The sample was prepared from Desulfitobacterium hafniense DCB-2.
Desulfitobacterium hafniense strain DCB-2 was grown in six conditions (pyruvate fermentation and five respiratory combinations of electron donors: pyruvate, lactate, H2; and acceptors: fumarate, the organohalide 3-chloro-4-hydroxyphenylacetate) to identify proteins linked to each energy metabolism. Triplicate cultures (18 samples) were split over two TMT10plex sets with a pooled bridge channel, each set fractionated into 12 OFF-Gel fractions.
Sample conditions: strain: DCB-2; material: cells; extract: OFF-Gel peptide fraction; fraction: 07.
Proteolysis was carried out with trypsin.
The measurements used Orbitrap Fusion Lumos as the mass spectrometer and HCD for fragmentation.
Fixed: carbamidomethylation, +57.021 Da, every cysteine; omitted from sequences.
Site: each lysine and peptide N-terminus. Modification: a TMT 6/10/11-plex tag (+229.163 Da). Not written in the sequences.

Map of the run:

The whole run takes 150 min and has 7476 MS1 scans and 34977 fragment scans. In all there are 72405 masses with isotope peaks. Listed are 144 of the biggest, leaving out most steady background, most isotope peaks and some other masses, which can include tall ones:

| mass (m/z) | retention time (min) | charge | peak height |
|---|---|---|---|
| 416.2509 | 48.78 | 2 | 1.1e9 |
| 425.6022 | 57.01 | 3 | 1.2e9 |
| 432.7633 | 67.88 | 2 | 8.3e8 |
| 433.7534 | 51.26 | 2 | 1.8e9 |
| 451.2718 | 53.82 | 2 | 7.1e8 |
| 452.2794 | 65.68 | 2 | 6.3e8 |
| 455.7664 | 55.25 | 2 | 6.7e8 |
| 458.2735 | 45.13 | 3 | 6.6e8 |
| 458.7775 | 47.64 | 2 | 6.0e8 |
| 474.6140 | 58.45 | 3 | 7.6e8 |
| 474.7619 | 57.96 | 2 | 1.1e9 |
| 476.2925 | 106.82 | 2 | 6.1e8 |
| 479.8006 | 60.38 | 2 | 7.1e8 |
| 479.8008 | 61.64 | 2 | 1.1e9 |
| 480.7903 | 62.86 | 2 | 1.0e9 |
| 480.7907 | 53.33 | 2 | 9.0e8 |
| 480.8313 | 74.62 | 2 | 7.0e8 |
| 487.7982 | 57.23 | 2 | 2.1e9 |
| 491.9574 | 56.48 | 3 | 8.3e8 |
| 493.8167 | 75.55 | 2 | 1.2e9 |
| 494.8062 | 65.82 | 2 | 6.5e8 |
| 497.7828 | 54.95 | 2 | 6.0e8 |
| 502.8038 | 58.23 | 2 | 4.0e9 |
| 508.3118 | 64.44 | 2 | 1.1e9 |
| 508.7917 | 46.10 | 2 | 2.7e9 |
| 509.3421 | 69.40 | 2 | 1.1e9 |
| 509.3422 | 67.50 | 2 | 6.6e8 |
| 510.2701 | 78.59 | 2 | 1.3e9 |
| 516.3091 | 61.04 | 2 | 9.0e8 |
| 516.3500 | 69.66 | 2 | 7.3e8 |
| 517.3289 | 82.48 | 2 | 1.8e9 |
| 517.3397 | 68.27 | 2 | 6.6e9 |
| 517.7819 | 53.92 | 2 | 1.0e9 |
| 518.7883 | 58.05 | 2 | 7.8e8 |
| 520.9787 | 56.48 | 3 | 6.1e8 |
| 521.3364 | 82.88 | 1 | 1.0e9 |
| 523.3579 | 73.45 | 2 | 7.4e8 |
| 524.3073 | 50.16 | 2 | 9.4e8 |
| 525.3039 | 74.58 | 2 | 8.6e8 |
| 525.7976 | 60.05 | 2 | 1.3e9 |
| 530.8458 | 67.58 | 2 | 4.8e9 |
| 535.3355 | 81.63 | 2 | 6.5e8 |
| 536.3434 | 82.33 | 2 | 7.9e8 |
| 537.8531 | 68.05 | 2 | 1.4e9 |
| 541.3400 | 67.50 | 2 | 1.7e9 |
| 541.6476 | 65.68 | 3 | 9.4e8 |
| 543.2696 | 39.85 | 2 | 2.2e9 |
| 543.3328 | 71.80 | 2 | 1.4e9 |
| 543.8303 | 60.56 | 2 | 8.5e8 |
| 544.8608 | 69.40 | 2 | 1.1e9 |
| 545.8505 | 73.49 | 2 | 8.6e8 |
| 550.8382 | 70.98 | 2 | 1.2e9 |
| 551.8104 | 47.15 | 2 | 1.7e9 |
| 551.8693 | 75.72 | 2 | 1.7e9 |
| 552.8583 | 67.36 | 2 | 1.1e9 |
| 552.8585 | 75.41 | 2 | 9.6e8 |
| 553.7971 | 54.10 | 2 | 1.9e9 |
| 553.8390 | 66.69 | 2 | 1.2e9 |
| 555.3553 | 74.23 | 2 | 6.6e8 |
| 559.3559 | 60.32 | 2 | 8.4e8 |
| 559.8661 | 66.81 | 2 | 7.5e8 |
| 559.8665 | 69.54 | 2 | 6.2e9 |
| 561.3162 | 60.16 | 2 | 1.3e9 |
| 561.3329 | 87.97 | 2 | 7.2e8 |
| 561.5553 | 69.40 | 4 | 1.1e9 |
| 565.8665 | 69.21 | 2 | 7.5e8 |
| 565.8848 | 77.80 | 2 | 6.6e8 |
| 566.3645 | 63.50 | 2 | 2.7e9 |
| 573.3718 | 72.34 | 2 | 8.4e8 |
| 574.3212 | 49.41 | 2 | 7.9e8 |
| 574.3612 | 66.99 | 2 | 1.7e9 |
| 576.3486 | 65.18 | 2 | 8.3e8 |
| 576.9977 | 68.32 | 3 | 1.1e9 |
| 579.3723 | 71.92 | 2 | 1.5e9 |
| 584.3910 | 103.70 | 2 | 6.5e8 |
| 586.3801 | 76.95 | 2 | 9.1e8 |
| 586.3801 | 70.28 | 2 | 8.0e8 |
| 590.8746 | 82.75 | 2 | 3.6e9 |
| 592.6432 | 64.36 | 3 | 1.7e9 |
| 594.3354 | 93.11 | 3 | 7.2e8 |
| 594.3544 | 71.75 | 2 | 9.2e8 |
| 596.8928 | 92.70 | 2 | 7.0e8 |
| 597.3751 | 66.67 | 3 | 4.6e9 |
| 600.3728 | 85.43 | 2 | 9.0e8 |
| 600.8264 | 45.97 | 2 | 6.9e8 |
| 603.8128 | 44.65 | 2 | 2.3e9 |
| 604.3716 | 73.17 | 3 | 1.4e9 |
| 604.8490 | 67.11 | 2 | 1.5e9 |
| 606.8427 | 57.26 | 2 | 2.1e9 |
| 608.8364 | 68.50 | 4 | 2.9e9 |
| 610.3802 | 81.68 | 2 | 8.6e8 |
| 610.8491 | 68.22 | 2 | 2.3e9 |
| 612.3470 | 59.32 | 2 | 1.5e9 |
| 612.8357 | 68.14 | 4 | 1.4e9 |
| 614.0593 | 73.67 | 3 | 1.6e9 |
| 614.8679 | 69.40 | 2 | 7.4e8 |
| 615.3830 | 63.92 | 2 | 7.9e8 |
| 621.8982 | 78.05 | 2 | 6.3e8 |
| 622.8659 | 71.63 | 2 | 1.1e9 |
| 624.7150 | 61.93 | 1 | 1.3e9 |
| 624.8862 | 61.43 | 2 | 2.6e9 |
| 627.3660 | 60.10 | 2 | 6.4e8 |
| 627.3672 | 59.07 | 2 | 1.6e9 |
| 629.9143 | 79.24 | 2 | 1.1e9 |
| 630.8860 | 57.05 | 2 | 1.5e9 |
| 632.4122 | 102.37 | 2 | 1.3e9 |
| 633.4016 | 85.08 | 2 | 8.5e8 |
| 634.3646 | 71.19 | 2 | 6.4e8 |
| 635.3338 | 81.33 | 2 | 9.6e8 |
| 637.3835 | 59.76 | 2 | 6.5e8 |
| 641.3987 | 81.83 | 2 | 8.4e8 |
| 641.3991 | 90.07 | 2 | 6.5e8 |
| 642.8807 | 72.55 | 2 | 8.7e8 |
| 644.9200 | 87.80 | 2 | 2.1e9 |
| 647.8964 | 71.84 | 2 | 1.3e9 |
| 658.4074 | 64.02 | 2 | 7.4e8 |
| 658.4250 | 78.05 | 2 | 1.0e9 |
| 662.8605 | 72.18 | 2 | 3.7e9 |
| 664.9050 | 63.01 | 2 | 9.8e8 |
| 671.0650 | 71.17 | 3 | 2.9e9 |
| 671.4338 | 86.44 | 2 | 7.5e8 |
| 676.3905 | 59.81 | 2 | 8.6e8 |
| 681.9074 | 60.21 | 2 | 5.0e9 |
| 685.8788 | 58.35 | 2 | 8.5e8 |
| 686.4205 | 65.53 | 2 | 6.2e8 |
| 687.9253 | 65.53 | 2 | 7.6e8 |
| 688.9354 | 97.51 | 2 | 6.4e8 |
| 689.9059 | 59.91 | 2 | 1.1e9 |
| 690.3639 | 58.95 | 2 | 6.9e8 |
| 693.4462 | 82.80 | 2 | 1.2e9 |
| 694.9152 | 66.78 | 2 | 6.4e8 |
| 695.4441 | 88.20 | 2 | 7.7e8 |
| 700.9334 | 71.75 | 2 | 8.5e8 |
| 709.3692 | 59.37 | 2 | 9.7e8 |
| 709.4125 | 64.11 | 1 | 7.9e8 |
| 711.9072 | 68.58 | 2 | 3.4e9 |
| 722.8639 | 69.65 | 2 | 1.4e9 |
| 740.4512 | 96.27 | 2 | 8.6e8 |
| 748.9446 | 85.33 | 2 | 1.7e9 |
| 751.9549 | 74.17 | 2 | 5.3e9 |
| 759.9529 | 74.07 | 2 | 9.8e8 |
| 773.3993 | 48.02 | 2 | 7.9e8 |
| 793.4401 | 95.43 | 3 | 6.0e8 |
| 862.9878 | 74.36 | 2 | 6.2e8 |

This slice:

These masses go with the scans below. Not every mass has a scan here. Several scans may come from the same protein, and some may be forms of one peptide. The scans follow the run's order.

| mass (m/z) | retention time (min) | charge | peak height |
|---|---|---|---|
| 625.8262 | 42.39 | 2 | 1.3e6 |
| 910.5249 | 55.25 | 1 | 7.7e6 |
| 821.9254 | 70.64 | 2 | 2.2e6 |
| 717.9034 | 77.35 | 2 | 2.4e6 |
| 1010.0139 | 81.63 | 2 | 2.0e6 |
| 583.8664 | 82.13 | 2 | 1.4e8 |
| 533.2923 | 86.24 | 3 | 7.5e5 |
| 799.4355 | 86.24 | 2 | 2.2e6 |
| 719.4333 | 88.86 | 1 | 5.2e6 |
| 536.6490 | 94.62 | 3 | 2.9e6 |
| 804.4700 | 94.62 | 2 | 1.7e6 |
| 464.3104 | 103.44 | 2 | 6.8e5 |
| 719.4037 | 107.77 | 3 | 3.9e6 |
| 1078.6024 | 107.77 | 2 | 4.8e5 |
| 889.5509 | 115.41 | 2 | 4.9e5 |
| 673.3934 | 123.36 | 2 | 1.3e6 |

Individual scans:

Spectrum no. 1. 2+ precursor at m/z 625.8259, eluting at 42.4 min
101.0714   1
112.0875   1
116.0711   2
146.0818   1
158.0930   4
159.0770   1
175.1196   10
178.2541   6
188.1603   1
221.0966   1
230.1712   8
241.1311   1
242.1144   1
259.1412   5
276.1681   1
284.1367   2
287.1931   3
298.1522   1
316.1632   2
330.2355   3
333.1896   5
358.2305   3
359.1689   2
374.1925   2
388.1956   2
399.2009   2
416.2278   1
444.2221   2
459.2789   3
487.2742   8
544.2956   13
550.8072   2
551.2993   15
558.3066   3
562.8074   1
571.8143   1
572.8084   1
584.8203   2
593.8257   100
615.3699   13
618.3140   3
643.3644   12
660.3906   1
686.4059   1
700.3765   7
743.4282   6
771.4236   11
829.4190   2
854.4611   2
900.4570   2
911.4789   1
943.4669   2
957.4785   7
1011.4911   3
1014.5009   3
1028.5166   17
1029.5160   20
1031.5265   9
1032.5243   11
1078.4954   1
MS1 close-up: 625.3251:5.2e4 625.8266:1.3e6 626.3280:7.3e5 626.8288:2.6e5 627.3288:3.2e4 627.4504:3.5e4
Matched peaks: 175.1196 -> y1 +R | 276.1681 -> y2 +T | 333.1896 -> y3 +G | 287.1931 -> b1 +G | 358.2305 -> b2 +A | 487.2742 -> b3 +E | 544.2956 -> b4 +G | 643.3644 -> b5 +V | 771.4236 -> b6 +Q | 158.0930 -> y1-NH3 | 259.1412 -> y2-NH3 | 316.1632 -> y3-NH3 | 416.2278 -> y4-CH4SO | 700.3765 -> y7-CH4SO | 829.4190 -> y8-CH4SO | 854.4611 -> b7-CH4SO | 900.4570 -> b7-H2O | 911.4789 -> b8-CH4SO | 957.4785 -> b8-H2O | 330.2355 -> a2 | 459.2789 -> a3 | 615.3699 -> a5 | 743.4282 -> a6 | 593.8257 -> precursor-CH4SO²⁺ | 101.0714 -> Q immonium | 112.0875 -> R-NH3 immonium | 230.1712 -> intact tag
Peptide matches:
1. GAEGVQM(ox)GTR | 99%

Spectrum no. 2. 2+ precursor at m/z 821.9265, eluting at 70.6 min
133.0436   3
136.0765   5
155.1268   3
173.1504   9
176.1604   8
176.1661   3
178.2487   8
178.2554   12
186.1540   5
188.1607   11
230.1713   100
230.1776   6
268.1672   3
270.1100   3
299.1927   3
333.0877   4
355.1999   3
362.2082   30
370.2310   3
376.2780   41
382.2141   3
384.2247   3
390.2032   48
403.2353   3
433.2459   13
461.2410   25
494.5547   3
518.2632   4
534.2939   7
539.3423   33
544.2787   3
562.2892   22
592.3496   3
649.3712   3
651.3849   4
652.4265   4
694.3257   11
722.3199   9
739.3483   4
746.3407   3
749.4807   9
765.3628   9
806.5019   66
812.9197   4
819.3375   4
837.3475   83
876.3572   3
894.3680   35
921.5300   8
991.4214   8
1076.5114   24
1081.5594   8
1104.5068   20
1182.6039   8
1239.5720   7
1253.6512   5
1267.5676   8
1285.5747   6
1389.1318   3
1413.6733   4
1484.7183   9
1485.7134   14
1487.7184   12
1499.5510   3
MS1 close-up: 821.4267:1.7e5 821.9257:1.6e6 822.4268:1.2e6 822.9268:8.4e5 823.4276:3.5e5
Matched peaks: 376.2780 -> y1 +K | 539.3423 -> y2 +Y | 652.4265 -> y3 +L | 749.4807 -> y4 +P | 806.5019 -> y5 +G | 921.5300 -> y6 +D | 1081.5594 -> y7 +C | 1182.6039 -> y8 +T | 1253.6512 -> y9 +A | 390.2032 -> b1 +C | 461.2410 -> b2 +A | 562.2892 -> b3 +T | 722.3199 -> b4 +C | 837.3475 -> b5 +D | 894.3680 -> b6 +G | 991.4214 -> b7 +P | 1104.5068 -> b8 +L | 1267.5676 -> b9 +Y | 544.2787 -> b3-H2O | 819.3375 -> b5-H2O | 876.3572 -> b6-H2O | 362.2082 -> a1 | 433.2459 -> a2 | 534.2939 -> a3 | 694.3257 -> a4 | 1076.5114 -> a8 | 1239.5720 -> a9 | 812.9197 -> precursor-H2O²⁺ | 268.1672 -> GPL internal | 270.1100 -> DGP internal | 333.0877 -> CDG internal | 133.0436 -> C(cam) immonium | 136.0765 -> Y immonium | 230.1713 -> intact tag
Peptide matches:
1. CATCDGPLYK | 99%

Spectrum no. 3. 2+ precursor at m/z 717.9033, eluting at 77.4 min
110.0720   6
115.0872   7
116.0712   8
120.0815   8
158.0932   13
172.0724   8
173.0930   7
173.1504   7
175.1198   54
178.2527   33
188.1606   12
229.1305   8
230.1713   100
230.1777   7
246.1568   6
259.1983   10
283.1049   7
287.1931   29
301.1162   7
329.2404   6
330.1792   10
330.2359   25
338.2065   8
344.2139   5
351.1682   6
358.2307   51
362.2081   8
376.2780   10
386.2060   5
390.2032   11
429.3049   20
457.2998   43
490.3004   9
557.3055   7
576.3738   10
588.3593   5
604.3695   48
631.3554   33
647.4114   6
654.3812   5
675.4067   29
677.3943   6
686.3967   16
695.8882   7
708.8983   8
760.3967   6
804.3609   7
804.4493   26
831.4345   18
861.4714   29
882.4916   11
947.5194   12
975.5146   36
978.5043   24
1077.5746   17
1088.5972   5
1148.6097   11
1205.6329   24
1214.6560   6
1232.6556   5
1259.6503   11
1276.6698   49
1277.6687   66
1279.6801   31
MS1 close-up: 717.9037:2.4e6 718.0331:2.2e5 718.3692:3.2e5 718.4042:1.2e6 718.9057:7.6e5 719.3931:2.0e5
Matched peaks: 175.1198 -> y1 +R | 246.1568 -> y2 +A | 631.3554 -> y6 | 760.3967 -> y7 +E | 831.4345 -> y8 +A | 978.5043 -> y9 +F | 1077.5746 -> y10 +V | 1148.6097 -> y11 +A | 287.1931 -> b1 +G | 358.2307 -> b2 +A | 457.2998 -> b3 +V | 604.3695 -> b4 +F | 675.4067 -> b5 +A | 804.4493 -> b6 +E | 861.4714 -> b7 +G | 975.5146 -> b8 +N | 1088.5972 -> b9 +L | 158.0932 -> y1-NH3 | 229.1305 -> y2-NH3 | 330.1792 -> y3-NH3 | 557.3055 -> y5-NH3 | 259.1983 -> a1 | 330.2359 -> a2 | 429.3049 -> a3 | 576.3738 -> a4 | 647.4114 -> a5 | 947.5194 -> a8 | 708.8983 -> precursor-H2O²⁺ | 172.0724 -> GN internal | 173.0930 -> TA internal | 283.1049 -> EGN-H2O internal | 301.1162 -> EGN internal | 386.2060 -> GNLT internal | 120.0815 -> F immonium | 230.1713 -> intact tag
Peptide matches:
1. GAVFAEGNLTAR | 99%

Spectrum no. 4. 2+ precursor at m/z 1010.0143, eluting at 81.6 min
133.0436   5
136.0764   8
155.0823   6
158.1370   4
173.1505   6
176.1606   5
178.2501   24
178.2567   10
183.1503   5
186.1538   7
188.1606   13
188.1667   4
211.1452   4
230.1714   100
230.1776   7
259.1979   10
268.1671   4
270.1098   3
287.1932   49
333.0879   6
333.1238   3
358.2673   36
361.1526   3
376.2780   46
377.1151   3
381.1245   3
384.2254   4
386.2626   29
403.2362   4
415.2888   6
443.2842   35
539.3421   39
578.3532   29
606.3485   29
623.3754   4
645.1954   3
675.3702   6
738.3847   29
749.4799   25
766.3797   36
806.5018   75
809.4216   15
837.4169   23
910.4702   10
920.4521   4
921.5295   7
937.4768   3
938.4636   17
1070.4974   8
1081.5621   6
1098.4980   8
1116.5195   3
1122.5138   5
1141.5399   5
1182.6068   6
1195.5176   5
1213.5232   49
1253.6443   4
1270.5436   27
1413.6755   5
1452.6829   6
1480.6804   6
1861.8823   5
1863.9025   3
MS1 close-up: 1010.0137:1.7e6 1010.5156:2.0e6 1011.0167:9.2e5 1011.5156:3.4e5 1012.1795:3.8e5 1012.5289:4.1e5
Relative to scan 2, this peptide measures about 376.18 Da heavier. Shared peaks include that scan's y1, y2, y4, y5, y6, y7, y8 and y9. Moved by the same mass: that scan's b1 to 766.3797 (b5 here), b2 to 837.4169 (b6 here), b3 to 938.4636 (b7 here), b4 to 1098.4980 (b8 here), b5 to 1213.5232 (b9 here).
Matched peaks: 376.2780 -> y1 +K | 539.3421 -> y2 +Y | 749.4799 -> y4 +PL | 806.5018 -> y5 +G | 921.5295 -> y6 +D | 1081.5621 -> y7 +C | 1182.6068 -> y8 +T | 1253.6443 -> y9 +A | 1413.6755 -> y10 +C | 287.1932 -> b1 +G | 386.2626 -> b2 +V | 443.2842 -> b3 +G | 606.3485 -> b4 +Y | 766.3797 -> b5 +C | 837.4169 -> b6 +A | 938.4636 -> b7 +T | 1098.4980 -> b8 +C | 1213.5232 -> b9 +D | 1270.5436 -> b10 +G | 1480.6804 -> b12 +PL | 920.4521 -> b7-H2O | 1195.5176 -> b9-H2O | 259.1979 -> a1 | 358.2673 -> a2 | 415.2888 -> a3 | 578.3532 -> a4 | 738.3847 -> a5 | 809.4216 -> a6 | 910.4702 -> a7 | 1070.4974 -> a8 | 1452.6829 -> a12 | 155.0823 -> GP internal | 183.1503 -> PL-CO internal | 211.1452 -> PL internal | 268.1671 -> GPL internal | 270.1098 -> DGP internal | 333.0879 -> CDG internal | 333.1238 -> CAT internal | 377.1151 -> TCD internal | 381.1245 -> GYC internal | 133.0436 -> C(cam) immonium | 136.0764 -> Y immonium | 230.1714 -> intact tag
Peptide matches:
1. GVGYCATCDGPLYK | 99%

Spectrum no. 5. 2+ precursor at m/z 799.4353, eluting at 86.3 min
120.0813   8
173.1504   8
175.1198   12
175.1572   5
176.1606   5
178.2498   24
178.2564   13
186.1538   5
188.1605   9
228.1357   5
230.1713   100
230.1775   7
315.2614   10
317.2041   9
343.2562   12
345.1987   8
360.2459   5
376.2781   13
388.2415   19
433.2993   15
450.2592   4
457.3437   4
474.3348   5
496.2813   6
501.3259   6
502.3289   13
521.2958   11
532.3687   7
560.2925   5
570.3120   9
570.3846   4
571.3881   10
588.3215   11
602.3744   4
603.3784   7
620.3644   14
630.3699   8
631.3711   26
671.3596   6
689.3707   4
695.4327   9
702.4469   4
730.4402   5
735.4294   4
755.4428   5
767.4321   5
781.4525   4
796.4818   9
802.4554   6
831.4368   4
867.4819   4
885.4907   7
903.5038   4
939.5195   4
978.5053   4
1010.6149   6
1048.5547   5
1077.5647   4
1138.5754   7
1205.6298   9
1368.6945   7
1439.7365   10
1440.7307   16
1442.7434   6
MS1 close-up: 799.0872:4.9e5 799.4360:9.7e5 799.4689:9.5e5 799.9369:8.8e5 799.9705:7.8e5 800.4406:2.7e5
Relative to scan 3, the neutral mass is about 163.06 Da heavier. Recurring here: scan 3's y1, y8, y9 and y10. Moved by the same mass: that scan's b1 to 450.2592 (b2 here), b2 to 521.2958 (b3 here), b3 to 620.3644 (b4 here), b4 to 767.4321 (b5 here), b8 to 1138.5754 (b9 here).
Matched peaks: 175.1198 -> y1 +R | 831.4368 -> y8 | 978.5053 -> y9 +F | 1077.5647 -> y10 +V | 1205.6298 -> y12 +GA | 450.2592 -> b2 +YG | 521.2958 -> b3 +A | 620.3644 -> b4 +V | 767.4321 -> b5 +F | 1138.5754 -> b9 | 120.0813 -> F immonium | 230.1713 -> intact tag
Peptide matches:
1. YGAVFAEGNLTAR | 90%

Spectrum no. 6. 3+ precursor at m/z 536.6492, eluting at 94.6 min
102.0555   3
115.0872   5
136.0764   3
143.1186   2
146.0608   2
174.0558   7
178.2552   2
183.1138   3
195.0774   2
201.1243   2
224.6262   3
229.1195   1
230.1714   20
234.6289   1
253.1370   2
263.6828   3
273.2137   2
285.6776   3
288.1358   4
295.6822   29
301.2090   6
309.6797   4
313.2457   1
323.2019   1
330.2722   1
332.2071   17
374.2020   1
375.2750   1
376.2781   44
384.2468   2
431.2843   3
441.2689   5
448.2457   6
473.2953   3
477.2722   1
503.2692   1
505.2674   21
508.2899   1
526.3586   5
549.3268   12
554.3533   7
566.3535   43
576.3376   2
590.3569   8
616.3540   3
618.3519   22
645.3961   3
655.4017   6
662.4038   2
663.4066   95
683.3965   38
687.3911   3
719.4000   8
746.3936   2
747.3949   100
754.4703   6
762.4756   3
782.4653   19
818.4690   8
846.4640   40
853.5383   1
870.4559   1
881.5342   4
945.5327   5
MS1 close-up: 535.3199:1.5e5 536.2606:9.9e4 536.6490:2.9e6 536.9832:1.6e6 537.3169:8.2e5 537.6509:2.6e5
Matched peaks: 376.2781 -> y1 +K | 566.3535 -> y2 +W(kyn) | 663.4066 -> y3 +P | 332.2071 -> y3²⁺ | 762.4756 -> y4 +V | 301.2090 -> b1 +A | 448.2457 -> b2 +M(ox) | 505.2674 -> b3 +G | 618.3519 -> b4 +I | 747.3949 -> b5 +E | 846.4640 -> b6 +V | 945.5327 -> b7 +V | 549.3268 -> y2-NH3 | 645.3961 -> y3-H2O | 384.2468 -> b2-CH4SO | 441.2689 -> b3-CH4SO | 554.3533 -> b4-CH4SO | 683.3965 -> b5-CH4SO | 782.4653 -> b6-CH4SO | 881.5342 -> b7-CH4SO | 273.2137 -> a1 | 477.2722 -> a3 | 590.3569 -> a4 | 719.4000 -> a5 | 818.4690 -> a6 | 201.1243 -> EV-CO internal | 229.1195 -> EV internal | 288.1358 -> PW(kyn) internal | 102.0555 -> E immonium | 230.1714 -> intact tag
Peptide matches:
1. AM(ox)GIEVVPW(kyn)K | 90%

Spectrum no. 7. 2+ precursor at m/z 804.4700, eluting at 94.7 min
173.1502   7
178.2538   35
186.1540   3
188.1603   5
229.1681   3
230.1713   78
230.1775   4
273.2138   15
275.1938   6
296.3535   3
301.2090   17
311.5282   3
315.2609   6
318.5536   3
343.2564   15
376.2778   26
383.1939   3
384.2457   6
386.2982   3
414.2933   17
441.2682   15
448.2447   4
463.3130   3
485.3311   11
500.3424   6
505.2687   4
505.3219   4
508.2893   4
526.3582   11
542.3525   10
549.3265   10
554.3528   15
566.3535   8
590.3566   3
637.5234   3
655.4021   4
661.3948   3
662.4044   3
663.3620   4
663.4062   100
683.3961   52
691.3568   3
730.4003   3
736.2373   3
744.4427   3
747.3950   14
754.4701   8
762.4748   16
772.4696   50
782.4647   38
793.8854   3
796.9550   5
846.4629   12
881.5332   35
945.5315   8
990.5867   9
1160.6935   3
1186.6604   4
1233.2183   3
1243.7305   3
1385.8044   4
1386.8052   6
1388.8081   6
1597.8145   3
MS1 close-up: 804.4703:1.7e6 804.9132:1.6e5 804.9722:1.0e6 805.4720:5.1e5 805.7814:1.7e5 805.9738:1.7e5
Same neutral mass as scan 6, at another charge and at about the same time. The peaks in common include that scan's b3, b5, b6, b7, y1, y2, y3 and y4.
Matched peaks: 376.2778 -> y1 +K | 566.3535 -> y2 +W(kyn) | 663.4062 -> y3 +P | 762.4748 -> y4 +V | 990.5867 -> y6 +EV | 1160.6935 -> y8 +GI | 301.2090 -> b1 +A | 448.2447 -> b2 +M(ox) | 505.2687 -> b3 +G | 747.3950 -> b5 +IE | 846.4629 -> b6 +V | 945.5315 -> b7 +V | 549.3265 -> y2-NH3 | 1243.7305 -> y9-CH4SO | 384.2457 -> b2-CH4SO | 441.2682 -> b3-CH4SO | 554.3528 -> b4-CH4SO | 683.3961 -> b5-CH4SO | 782.4647 -> b6-CH4SO | 881.5332 -> b7-CH4SO | 273.2138 -> a1 | 772.4696 -> precursor-CH4SO²⁺ | 230.1713 -> intact tag
Peptide matches:
1. AM(ox)GIEVVPW(kyn)K | 90%

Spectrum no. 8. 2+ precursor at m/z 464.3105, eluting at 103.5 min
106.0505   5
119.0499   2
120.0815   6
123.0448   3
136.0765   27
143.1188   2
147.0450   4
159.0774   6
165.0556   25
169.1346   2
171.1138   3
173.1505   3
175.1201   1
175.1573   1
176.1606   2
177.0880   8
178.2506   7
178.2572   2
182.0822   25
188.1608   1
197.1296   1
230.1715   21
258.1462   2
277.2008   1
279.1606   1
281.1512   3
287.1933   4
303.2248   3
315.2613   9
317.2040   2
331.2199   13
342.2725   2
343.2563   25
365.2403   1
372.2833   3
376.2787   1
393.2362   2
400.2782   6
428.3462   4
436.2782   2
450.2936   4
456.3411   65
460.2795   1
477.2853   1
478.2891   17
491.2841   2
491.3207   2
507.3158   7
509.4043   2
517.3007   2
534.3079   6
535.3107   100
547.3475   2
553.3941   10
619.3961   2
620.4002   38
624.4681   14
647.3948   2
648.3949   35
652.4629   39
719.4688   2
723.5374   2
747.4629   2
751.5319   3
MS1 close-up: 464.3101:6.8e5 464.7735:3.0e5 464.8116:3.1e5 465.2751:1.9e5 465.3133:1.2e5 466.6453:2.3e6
Matched peaks: 106.0505 -> y1 +S | 177.0880 -> y2 +A | 343.2563 -> b1 +I | 456.3411 -> b2 +I | 553.3941 -> b3 +P | 652.4629 -> b4 +V | 751.5319 -> b5 +V | 159.0774 -> y2-H2O | 258.1462 -> y3-H2O | 315.2613 -> a1 | 428.3462 -> a2 | 624.4681 -> a4 | 723.5374 -> a5 | 230.1715 -> intact tag
Peptide matches:
1. IIPVVAS | 98%

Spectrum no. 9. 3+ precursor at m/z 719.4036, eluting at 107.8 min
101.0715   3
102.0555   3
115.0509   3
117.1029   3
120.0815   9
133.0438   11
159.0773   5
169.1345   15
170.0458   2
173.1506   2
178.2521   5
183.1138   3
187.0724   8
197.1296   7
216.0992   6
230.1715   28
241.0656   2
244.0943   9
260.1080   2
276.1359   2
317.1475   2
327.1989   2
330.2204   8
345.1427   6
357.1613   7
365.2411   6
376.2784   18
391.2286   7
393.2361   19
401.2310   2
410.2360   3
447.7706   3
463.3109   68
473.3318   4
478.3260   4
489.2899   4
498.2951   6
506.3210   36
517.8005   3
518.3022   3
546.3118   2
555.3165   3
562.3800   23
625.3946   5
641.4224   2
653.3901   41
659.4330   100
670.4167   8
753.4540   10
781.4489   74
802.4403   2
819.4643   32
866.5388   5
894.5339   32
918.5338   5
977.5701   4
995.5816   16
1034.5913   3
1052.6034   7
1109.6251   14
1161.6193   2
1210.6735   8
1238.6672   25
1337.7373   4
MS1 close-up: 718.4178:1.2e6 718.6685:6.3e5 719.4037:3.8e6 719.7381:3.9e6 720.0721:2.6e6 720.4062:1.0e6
Matched peaks: 376.2784 -> y1 +K | 463.3109 -> y2 +S | 562.3800 -> y3 +V | 659.4330 -> y4 +P | 330.2204 -> y4²⁺ | 819.4643 -> y5 +C | 410.2360 -> y5²⁺ | 918.5338 -> y6 +V | 1161.6193 -> y9 +GGE | 393.2361 -> b1 +Y | 506.3210 -> b2 +L | 653.3901 -> b3 +F | 781.4489 -> b4 +Q | 894.5339 -> b5 +L | 995.5816 -> b6 +T | 1052.6034 -> b7 +G | 1109.6251 -> b8 +G | 1238.6672 -> b9 +E | 1337.7373 -> b10 +V | 641.4224 -> y4-H2O | 802.4403 -> y5-NH3 | 401.2310 -> y5-H2O²⁺ | 977.5701 -> b6-H2O | 1034.5913 -> b7-H2O | 365.2411 -> a1 | 478.3260 -> a2 | 625.3946 -> a3 | 753.4540 -> a4 | 866.5388 -> a5 | 1210.6735 -> a9 | 115.0509 -> GG internal | 159.0773 -> TG internal | 169.1345 -> PV-CO internal | 187.0724 -> GE internal | 197.1296 -> PV internal | 216.0992 -> TGG internal | 244.0943 -> GGE internal | 260.1080 -> VC internal | 276.1359 -> FQ internal | 345.1427 -> TGGE internal | 357.1613 -> VCP internal | 101.0715 -> Q immonium | 102.0555 -> E immonium | 120.0815 -> F immonium | 133.0438 -> C(cam) immonium | 230.1715 -> intact tag
Peptide matches:
1. YLFQLTGGEVCPVSK | 99%

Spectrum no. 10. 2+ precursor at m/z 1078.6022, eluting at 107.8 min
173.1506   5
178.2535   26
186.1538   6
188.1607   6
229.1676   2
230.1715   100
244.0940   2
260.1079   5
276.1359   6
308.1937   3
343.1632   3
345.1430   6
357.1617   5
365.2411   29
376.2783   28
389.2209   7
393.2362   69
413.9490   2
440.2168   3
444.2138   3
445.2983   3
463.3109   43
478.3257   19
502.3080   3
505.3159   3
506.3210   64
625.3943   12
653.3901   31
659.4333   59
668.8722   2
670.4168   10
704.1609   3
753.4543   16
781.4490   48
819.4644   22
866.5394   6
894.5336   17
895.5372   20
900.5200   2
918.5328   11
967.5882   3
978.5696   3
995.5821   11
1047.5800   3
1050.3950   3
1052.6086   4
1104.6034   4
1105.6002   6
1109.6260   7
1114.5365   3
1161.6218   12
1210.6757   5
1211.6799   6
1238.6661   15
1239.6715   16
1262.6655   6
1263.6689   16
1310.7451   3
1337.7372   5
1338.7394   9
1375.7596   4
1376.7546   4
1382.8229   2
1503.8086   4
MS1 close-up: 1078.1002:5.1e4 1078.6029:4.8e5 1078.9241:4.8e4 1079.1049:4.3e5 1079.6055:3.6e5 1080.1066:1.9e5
The same neutral mass as scan 9, at another charge and at about the same time. Recurring here: that scan's b9, b10, y1, y2, y4, y5, y6 and y9.
Matched peaks: 376.2783 -> y1 +K | 463.3109 -> y2 +S | 659.4333 -> y4 +PV | 819.4644 -> y5 +C | 918.5328 -> y6 +V | 1047.5800 -> y7 +E | 1104.6034 -> y8 +G | 1161.6218 -> y9 +G | 1262.6655 -> y10 +T | 1375.7596 -> y11 +L | 1503.8086 -> y12 +Q | 393.2362 -> b1 +Y | 506.3210 -> b2 +L | 653.3901 -> b3 +F | 781.4490 -> b4 +Q | 894.5336 -> b5 +L | 995.5821 -> b6 +T | 1052.6086 -> b7 +G | 1109.6260 -> b8 +G | 1238.6661 -> b9 +E | 1337.7372 -> b10 +V | 445.2983 -> y2-H2O | 900.5200 -> y6-H2O | 365.2411 -> a1 | 478.3257 -> a2 | 625.3943 -> a3 | 753.4543 -> a4 | 866.5394 -> a5 | 967.5882 -> a6 | 1210.6757 -> a9 | 244.0940 -> GGE internal | 260.1079 -> VC internal | 276.1359 -> FQ internal | 343.1632 -> GGEV internal | 345.1430 -> TGGE internal | 357.1617 -> VCP internal | 389.2209 -> LFQ internal | 502.3080 -> LFQL internal | 230.1715 -> intact tag | 1211.6799 -> a9 iso1 | 1239.6715 -> b9 iso1 | 1376.7546 -> y11 iso1
Peptide matches:
1. YLFQLTGGEVCPVSK | 99%

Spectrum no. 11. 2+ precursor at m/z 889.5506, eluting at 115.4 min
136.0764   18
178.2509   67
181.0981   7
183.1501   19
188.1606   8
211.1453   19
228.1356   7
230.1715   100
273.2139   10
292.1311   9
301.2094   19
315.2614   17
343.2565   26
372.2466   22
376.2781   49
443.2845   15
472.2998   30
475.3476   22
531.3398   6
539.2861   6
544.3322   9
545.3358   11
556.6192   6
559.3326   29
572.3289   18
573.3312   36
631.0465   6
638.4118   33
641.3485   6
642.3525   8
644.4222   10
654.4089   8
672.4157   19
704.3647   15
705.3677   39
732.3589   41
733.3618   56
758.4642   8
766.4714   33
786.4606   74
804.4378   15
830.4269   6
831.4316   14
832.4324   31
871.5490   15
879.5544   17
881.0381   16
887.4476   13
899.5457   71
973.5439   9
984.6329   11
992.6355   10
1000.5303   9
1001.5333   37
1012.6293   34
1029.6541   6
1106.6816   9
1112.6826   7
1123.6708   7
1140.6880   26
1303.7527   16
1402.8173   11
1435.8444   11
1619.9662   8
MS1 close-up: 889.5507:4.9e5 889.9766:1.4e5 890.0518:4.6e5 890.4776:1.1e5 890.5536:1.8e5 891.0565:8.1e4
Matched peaks: 376.2781 -> y1 +K | 475.3476 -> y2 +V | 638.4118 -> y3 +Y | 766.4714 -> y4 +Q | 879.5544 -> y5 +I | 992.6355 -> y6 +L | 1106.6816 -> y7 +N | 1435.8444 -> y10 +ESL | 343.2565 -> b1 +I | 472.2998 -> b2 +E | 559.3326 -> b3 +S | 672.4157 -> b4 +L | 786.4606 -> b5 +N | 899.5457 -> b6 +L | 1012.6293 -> b7 +I | 1140.6880 -> b8 +Q | 1303.7527 -> b9 +Y | 1402.8173 -> b10 +V | 545.3358 -> y7-NH3²⁺ | 654.4089 -> b4-H2O | 1123.6708 -> b8-NH3 | 315.2614 -> a1 | 531.3398 -> a3 | 644.4222 -> a4 | 758.4642 -> a5 | 871.5490 -> a6 | 984.6329 -> a7 | 881.0381 -> precursor-NH3²⁺ | 228.1356 -> LN internal | 292.1311 -> QY internal | 136.0764 -> Y immonium | 230.1715 -> intact tag
Peptide matches:
1. IESLNLIQYVK | 99%

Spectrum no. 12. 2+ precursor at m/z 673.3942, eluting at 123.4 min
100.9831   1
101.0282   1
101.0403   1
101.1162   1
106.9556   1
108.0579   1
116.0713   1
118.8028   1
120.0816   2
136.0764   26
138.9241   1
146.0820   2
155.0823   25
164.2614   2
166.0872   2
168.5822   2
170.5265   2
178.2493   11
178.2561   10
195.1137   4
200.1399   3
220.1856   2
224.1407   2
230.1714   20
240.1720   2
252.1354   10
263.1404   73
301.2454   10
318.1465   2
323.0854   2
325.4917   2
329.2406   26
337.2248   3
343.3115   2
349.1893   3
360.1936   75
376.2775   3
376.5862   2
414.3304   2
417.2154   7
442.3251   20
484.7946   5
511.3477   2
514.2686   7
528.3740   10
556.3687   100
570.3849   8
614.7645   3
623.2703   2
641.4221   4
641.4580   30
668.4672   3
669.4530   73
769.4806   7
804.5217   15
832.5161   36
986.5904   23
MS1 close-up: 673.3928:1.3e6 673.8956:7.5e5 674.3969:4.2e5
Matched peaks: 166.0872 -> y1 +F | 263.1404 -> y2 +P | 360.1936 -> y3 +P | 417.2154 -> y4 +G | 514.2686 -> y5 +P | 329.2406 -> b1 +V | 442.3251 -> b2 +L | 556.3687 -> b3 +N | 669.4530 -> b4 +I | 832.5161 -> b5 +Y | 986.5904 -> b7 +PG | 301.2454 -> a1 | 414.3304 -> a2 | 528.3740 -> a3 | 641.4580 -> a4 | 804.5217 -> a5 | 155.0823 -> PG internal | 195.1137 -> PP internal | 252.1354 -> PGP internal | 318.1465 -> YPG internal | 349.1893 -> PGPP internal | 120.0816 -> F immonium | 136.0764 -> Y immonium | 230.1714 -> intact tag
Peptide matches:
1. VLNIYPGPPF | 99%

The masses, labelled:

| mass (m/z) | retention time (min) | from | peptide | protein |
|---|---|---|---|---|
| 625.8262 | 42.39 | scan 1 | GAEGVQM(ox)GTR | Probable nitronate monooxygenase (B8FRS5) |
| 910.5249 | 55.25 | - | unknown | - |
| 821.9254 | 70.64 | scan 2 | CATCDGPLYK | Thioredoxin-disulfide reductase (B8FU89) |
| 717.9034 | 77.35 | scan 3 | GAVFAEGNLTAR | Alkylhydroperoxidase like protein, AhpD family (B8FS90) |
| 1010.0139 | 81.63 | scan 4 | GVGYCATCDGPLYK | Thioredoxin-disulfide reductase (B8FU89) |
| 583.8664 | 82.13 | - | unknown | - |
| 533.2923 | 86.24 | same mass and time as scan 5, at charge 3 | YGAVFAEGNLTAR | Alkylhydroperoxidase like protein, AhpD family (B8FS90) |
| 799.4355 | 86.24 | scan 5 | YGAVFAEGNLTAR | Alkylhydroperoxidase like protein, AhpD family (B8FS90) |
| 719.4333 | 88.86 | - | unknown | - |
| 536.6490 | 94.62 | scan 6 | AM(ox)GIEVVPW(kyn)K | Thioredoxin-disulfide reductase (B8FU89) |
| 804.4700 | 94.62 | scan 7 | AM(ox)GIEVVPW(kyn)K | Thioredoxin-disulfide reductase (B8FU89) |
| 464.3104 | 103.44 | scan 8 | IIPVVAS | Probable nitronate monooxygenase (B8FRS5) |
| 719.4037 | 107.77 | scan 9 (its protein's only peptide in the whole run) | YLFQLTGGEVCPVSK | Uncharacterized protein (B8FTW9) (rests on one peptide) |
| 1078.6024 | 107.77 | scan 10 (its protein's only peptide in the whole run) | YLFQLTGGEVCPVSK | Uncharacterized protein (B8FTW9) (rests on one peptide) |
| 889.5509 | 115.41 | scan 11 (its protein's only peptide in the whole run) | IESLNLIQYVK | Uncharacterized protein (B8FQG1) (rests on one peptide) |
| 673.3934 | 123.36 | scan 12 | VLNIYPGPPF | Thioredoxin-disulfide reductase (B8FU89) |

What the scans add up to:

- Scans 1 and 8: 2 peptides of Probable nitronate monooxygenase (Dhaf_3819, B8FRS5). These scans cover residues 114-120 and 185-194 of its 315 residues.
- Scans 2, 4, 6, 7 and 12: 4 peptides of Thioredoxin-disulfide reductase (Dhaf_2475, B8FU89). These scans cover residues 78-97 and 133-146 of its 293 residues.
- Scans 3 and 5: 2 peptides of Alkylhydroperoxidase like protein, AhpD family (Dhaf_3862, B8FS90). These scans cover residues 31-43 of its 110 residues.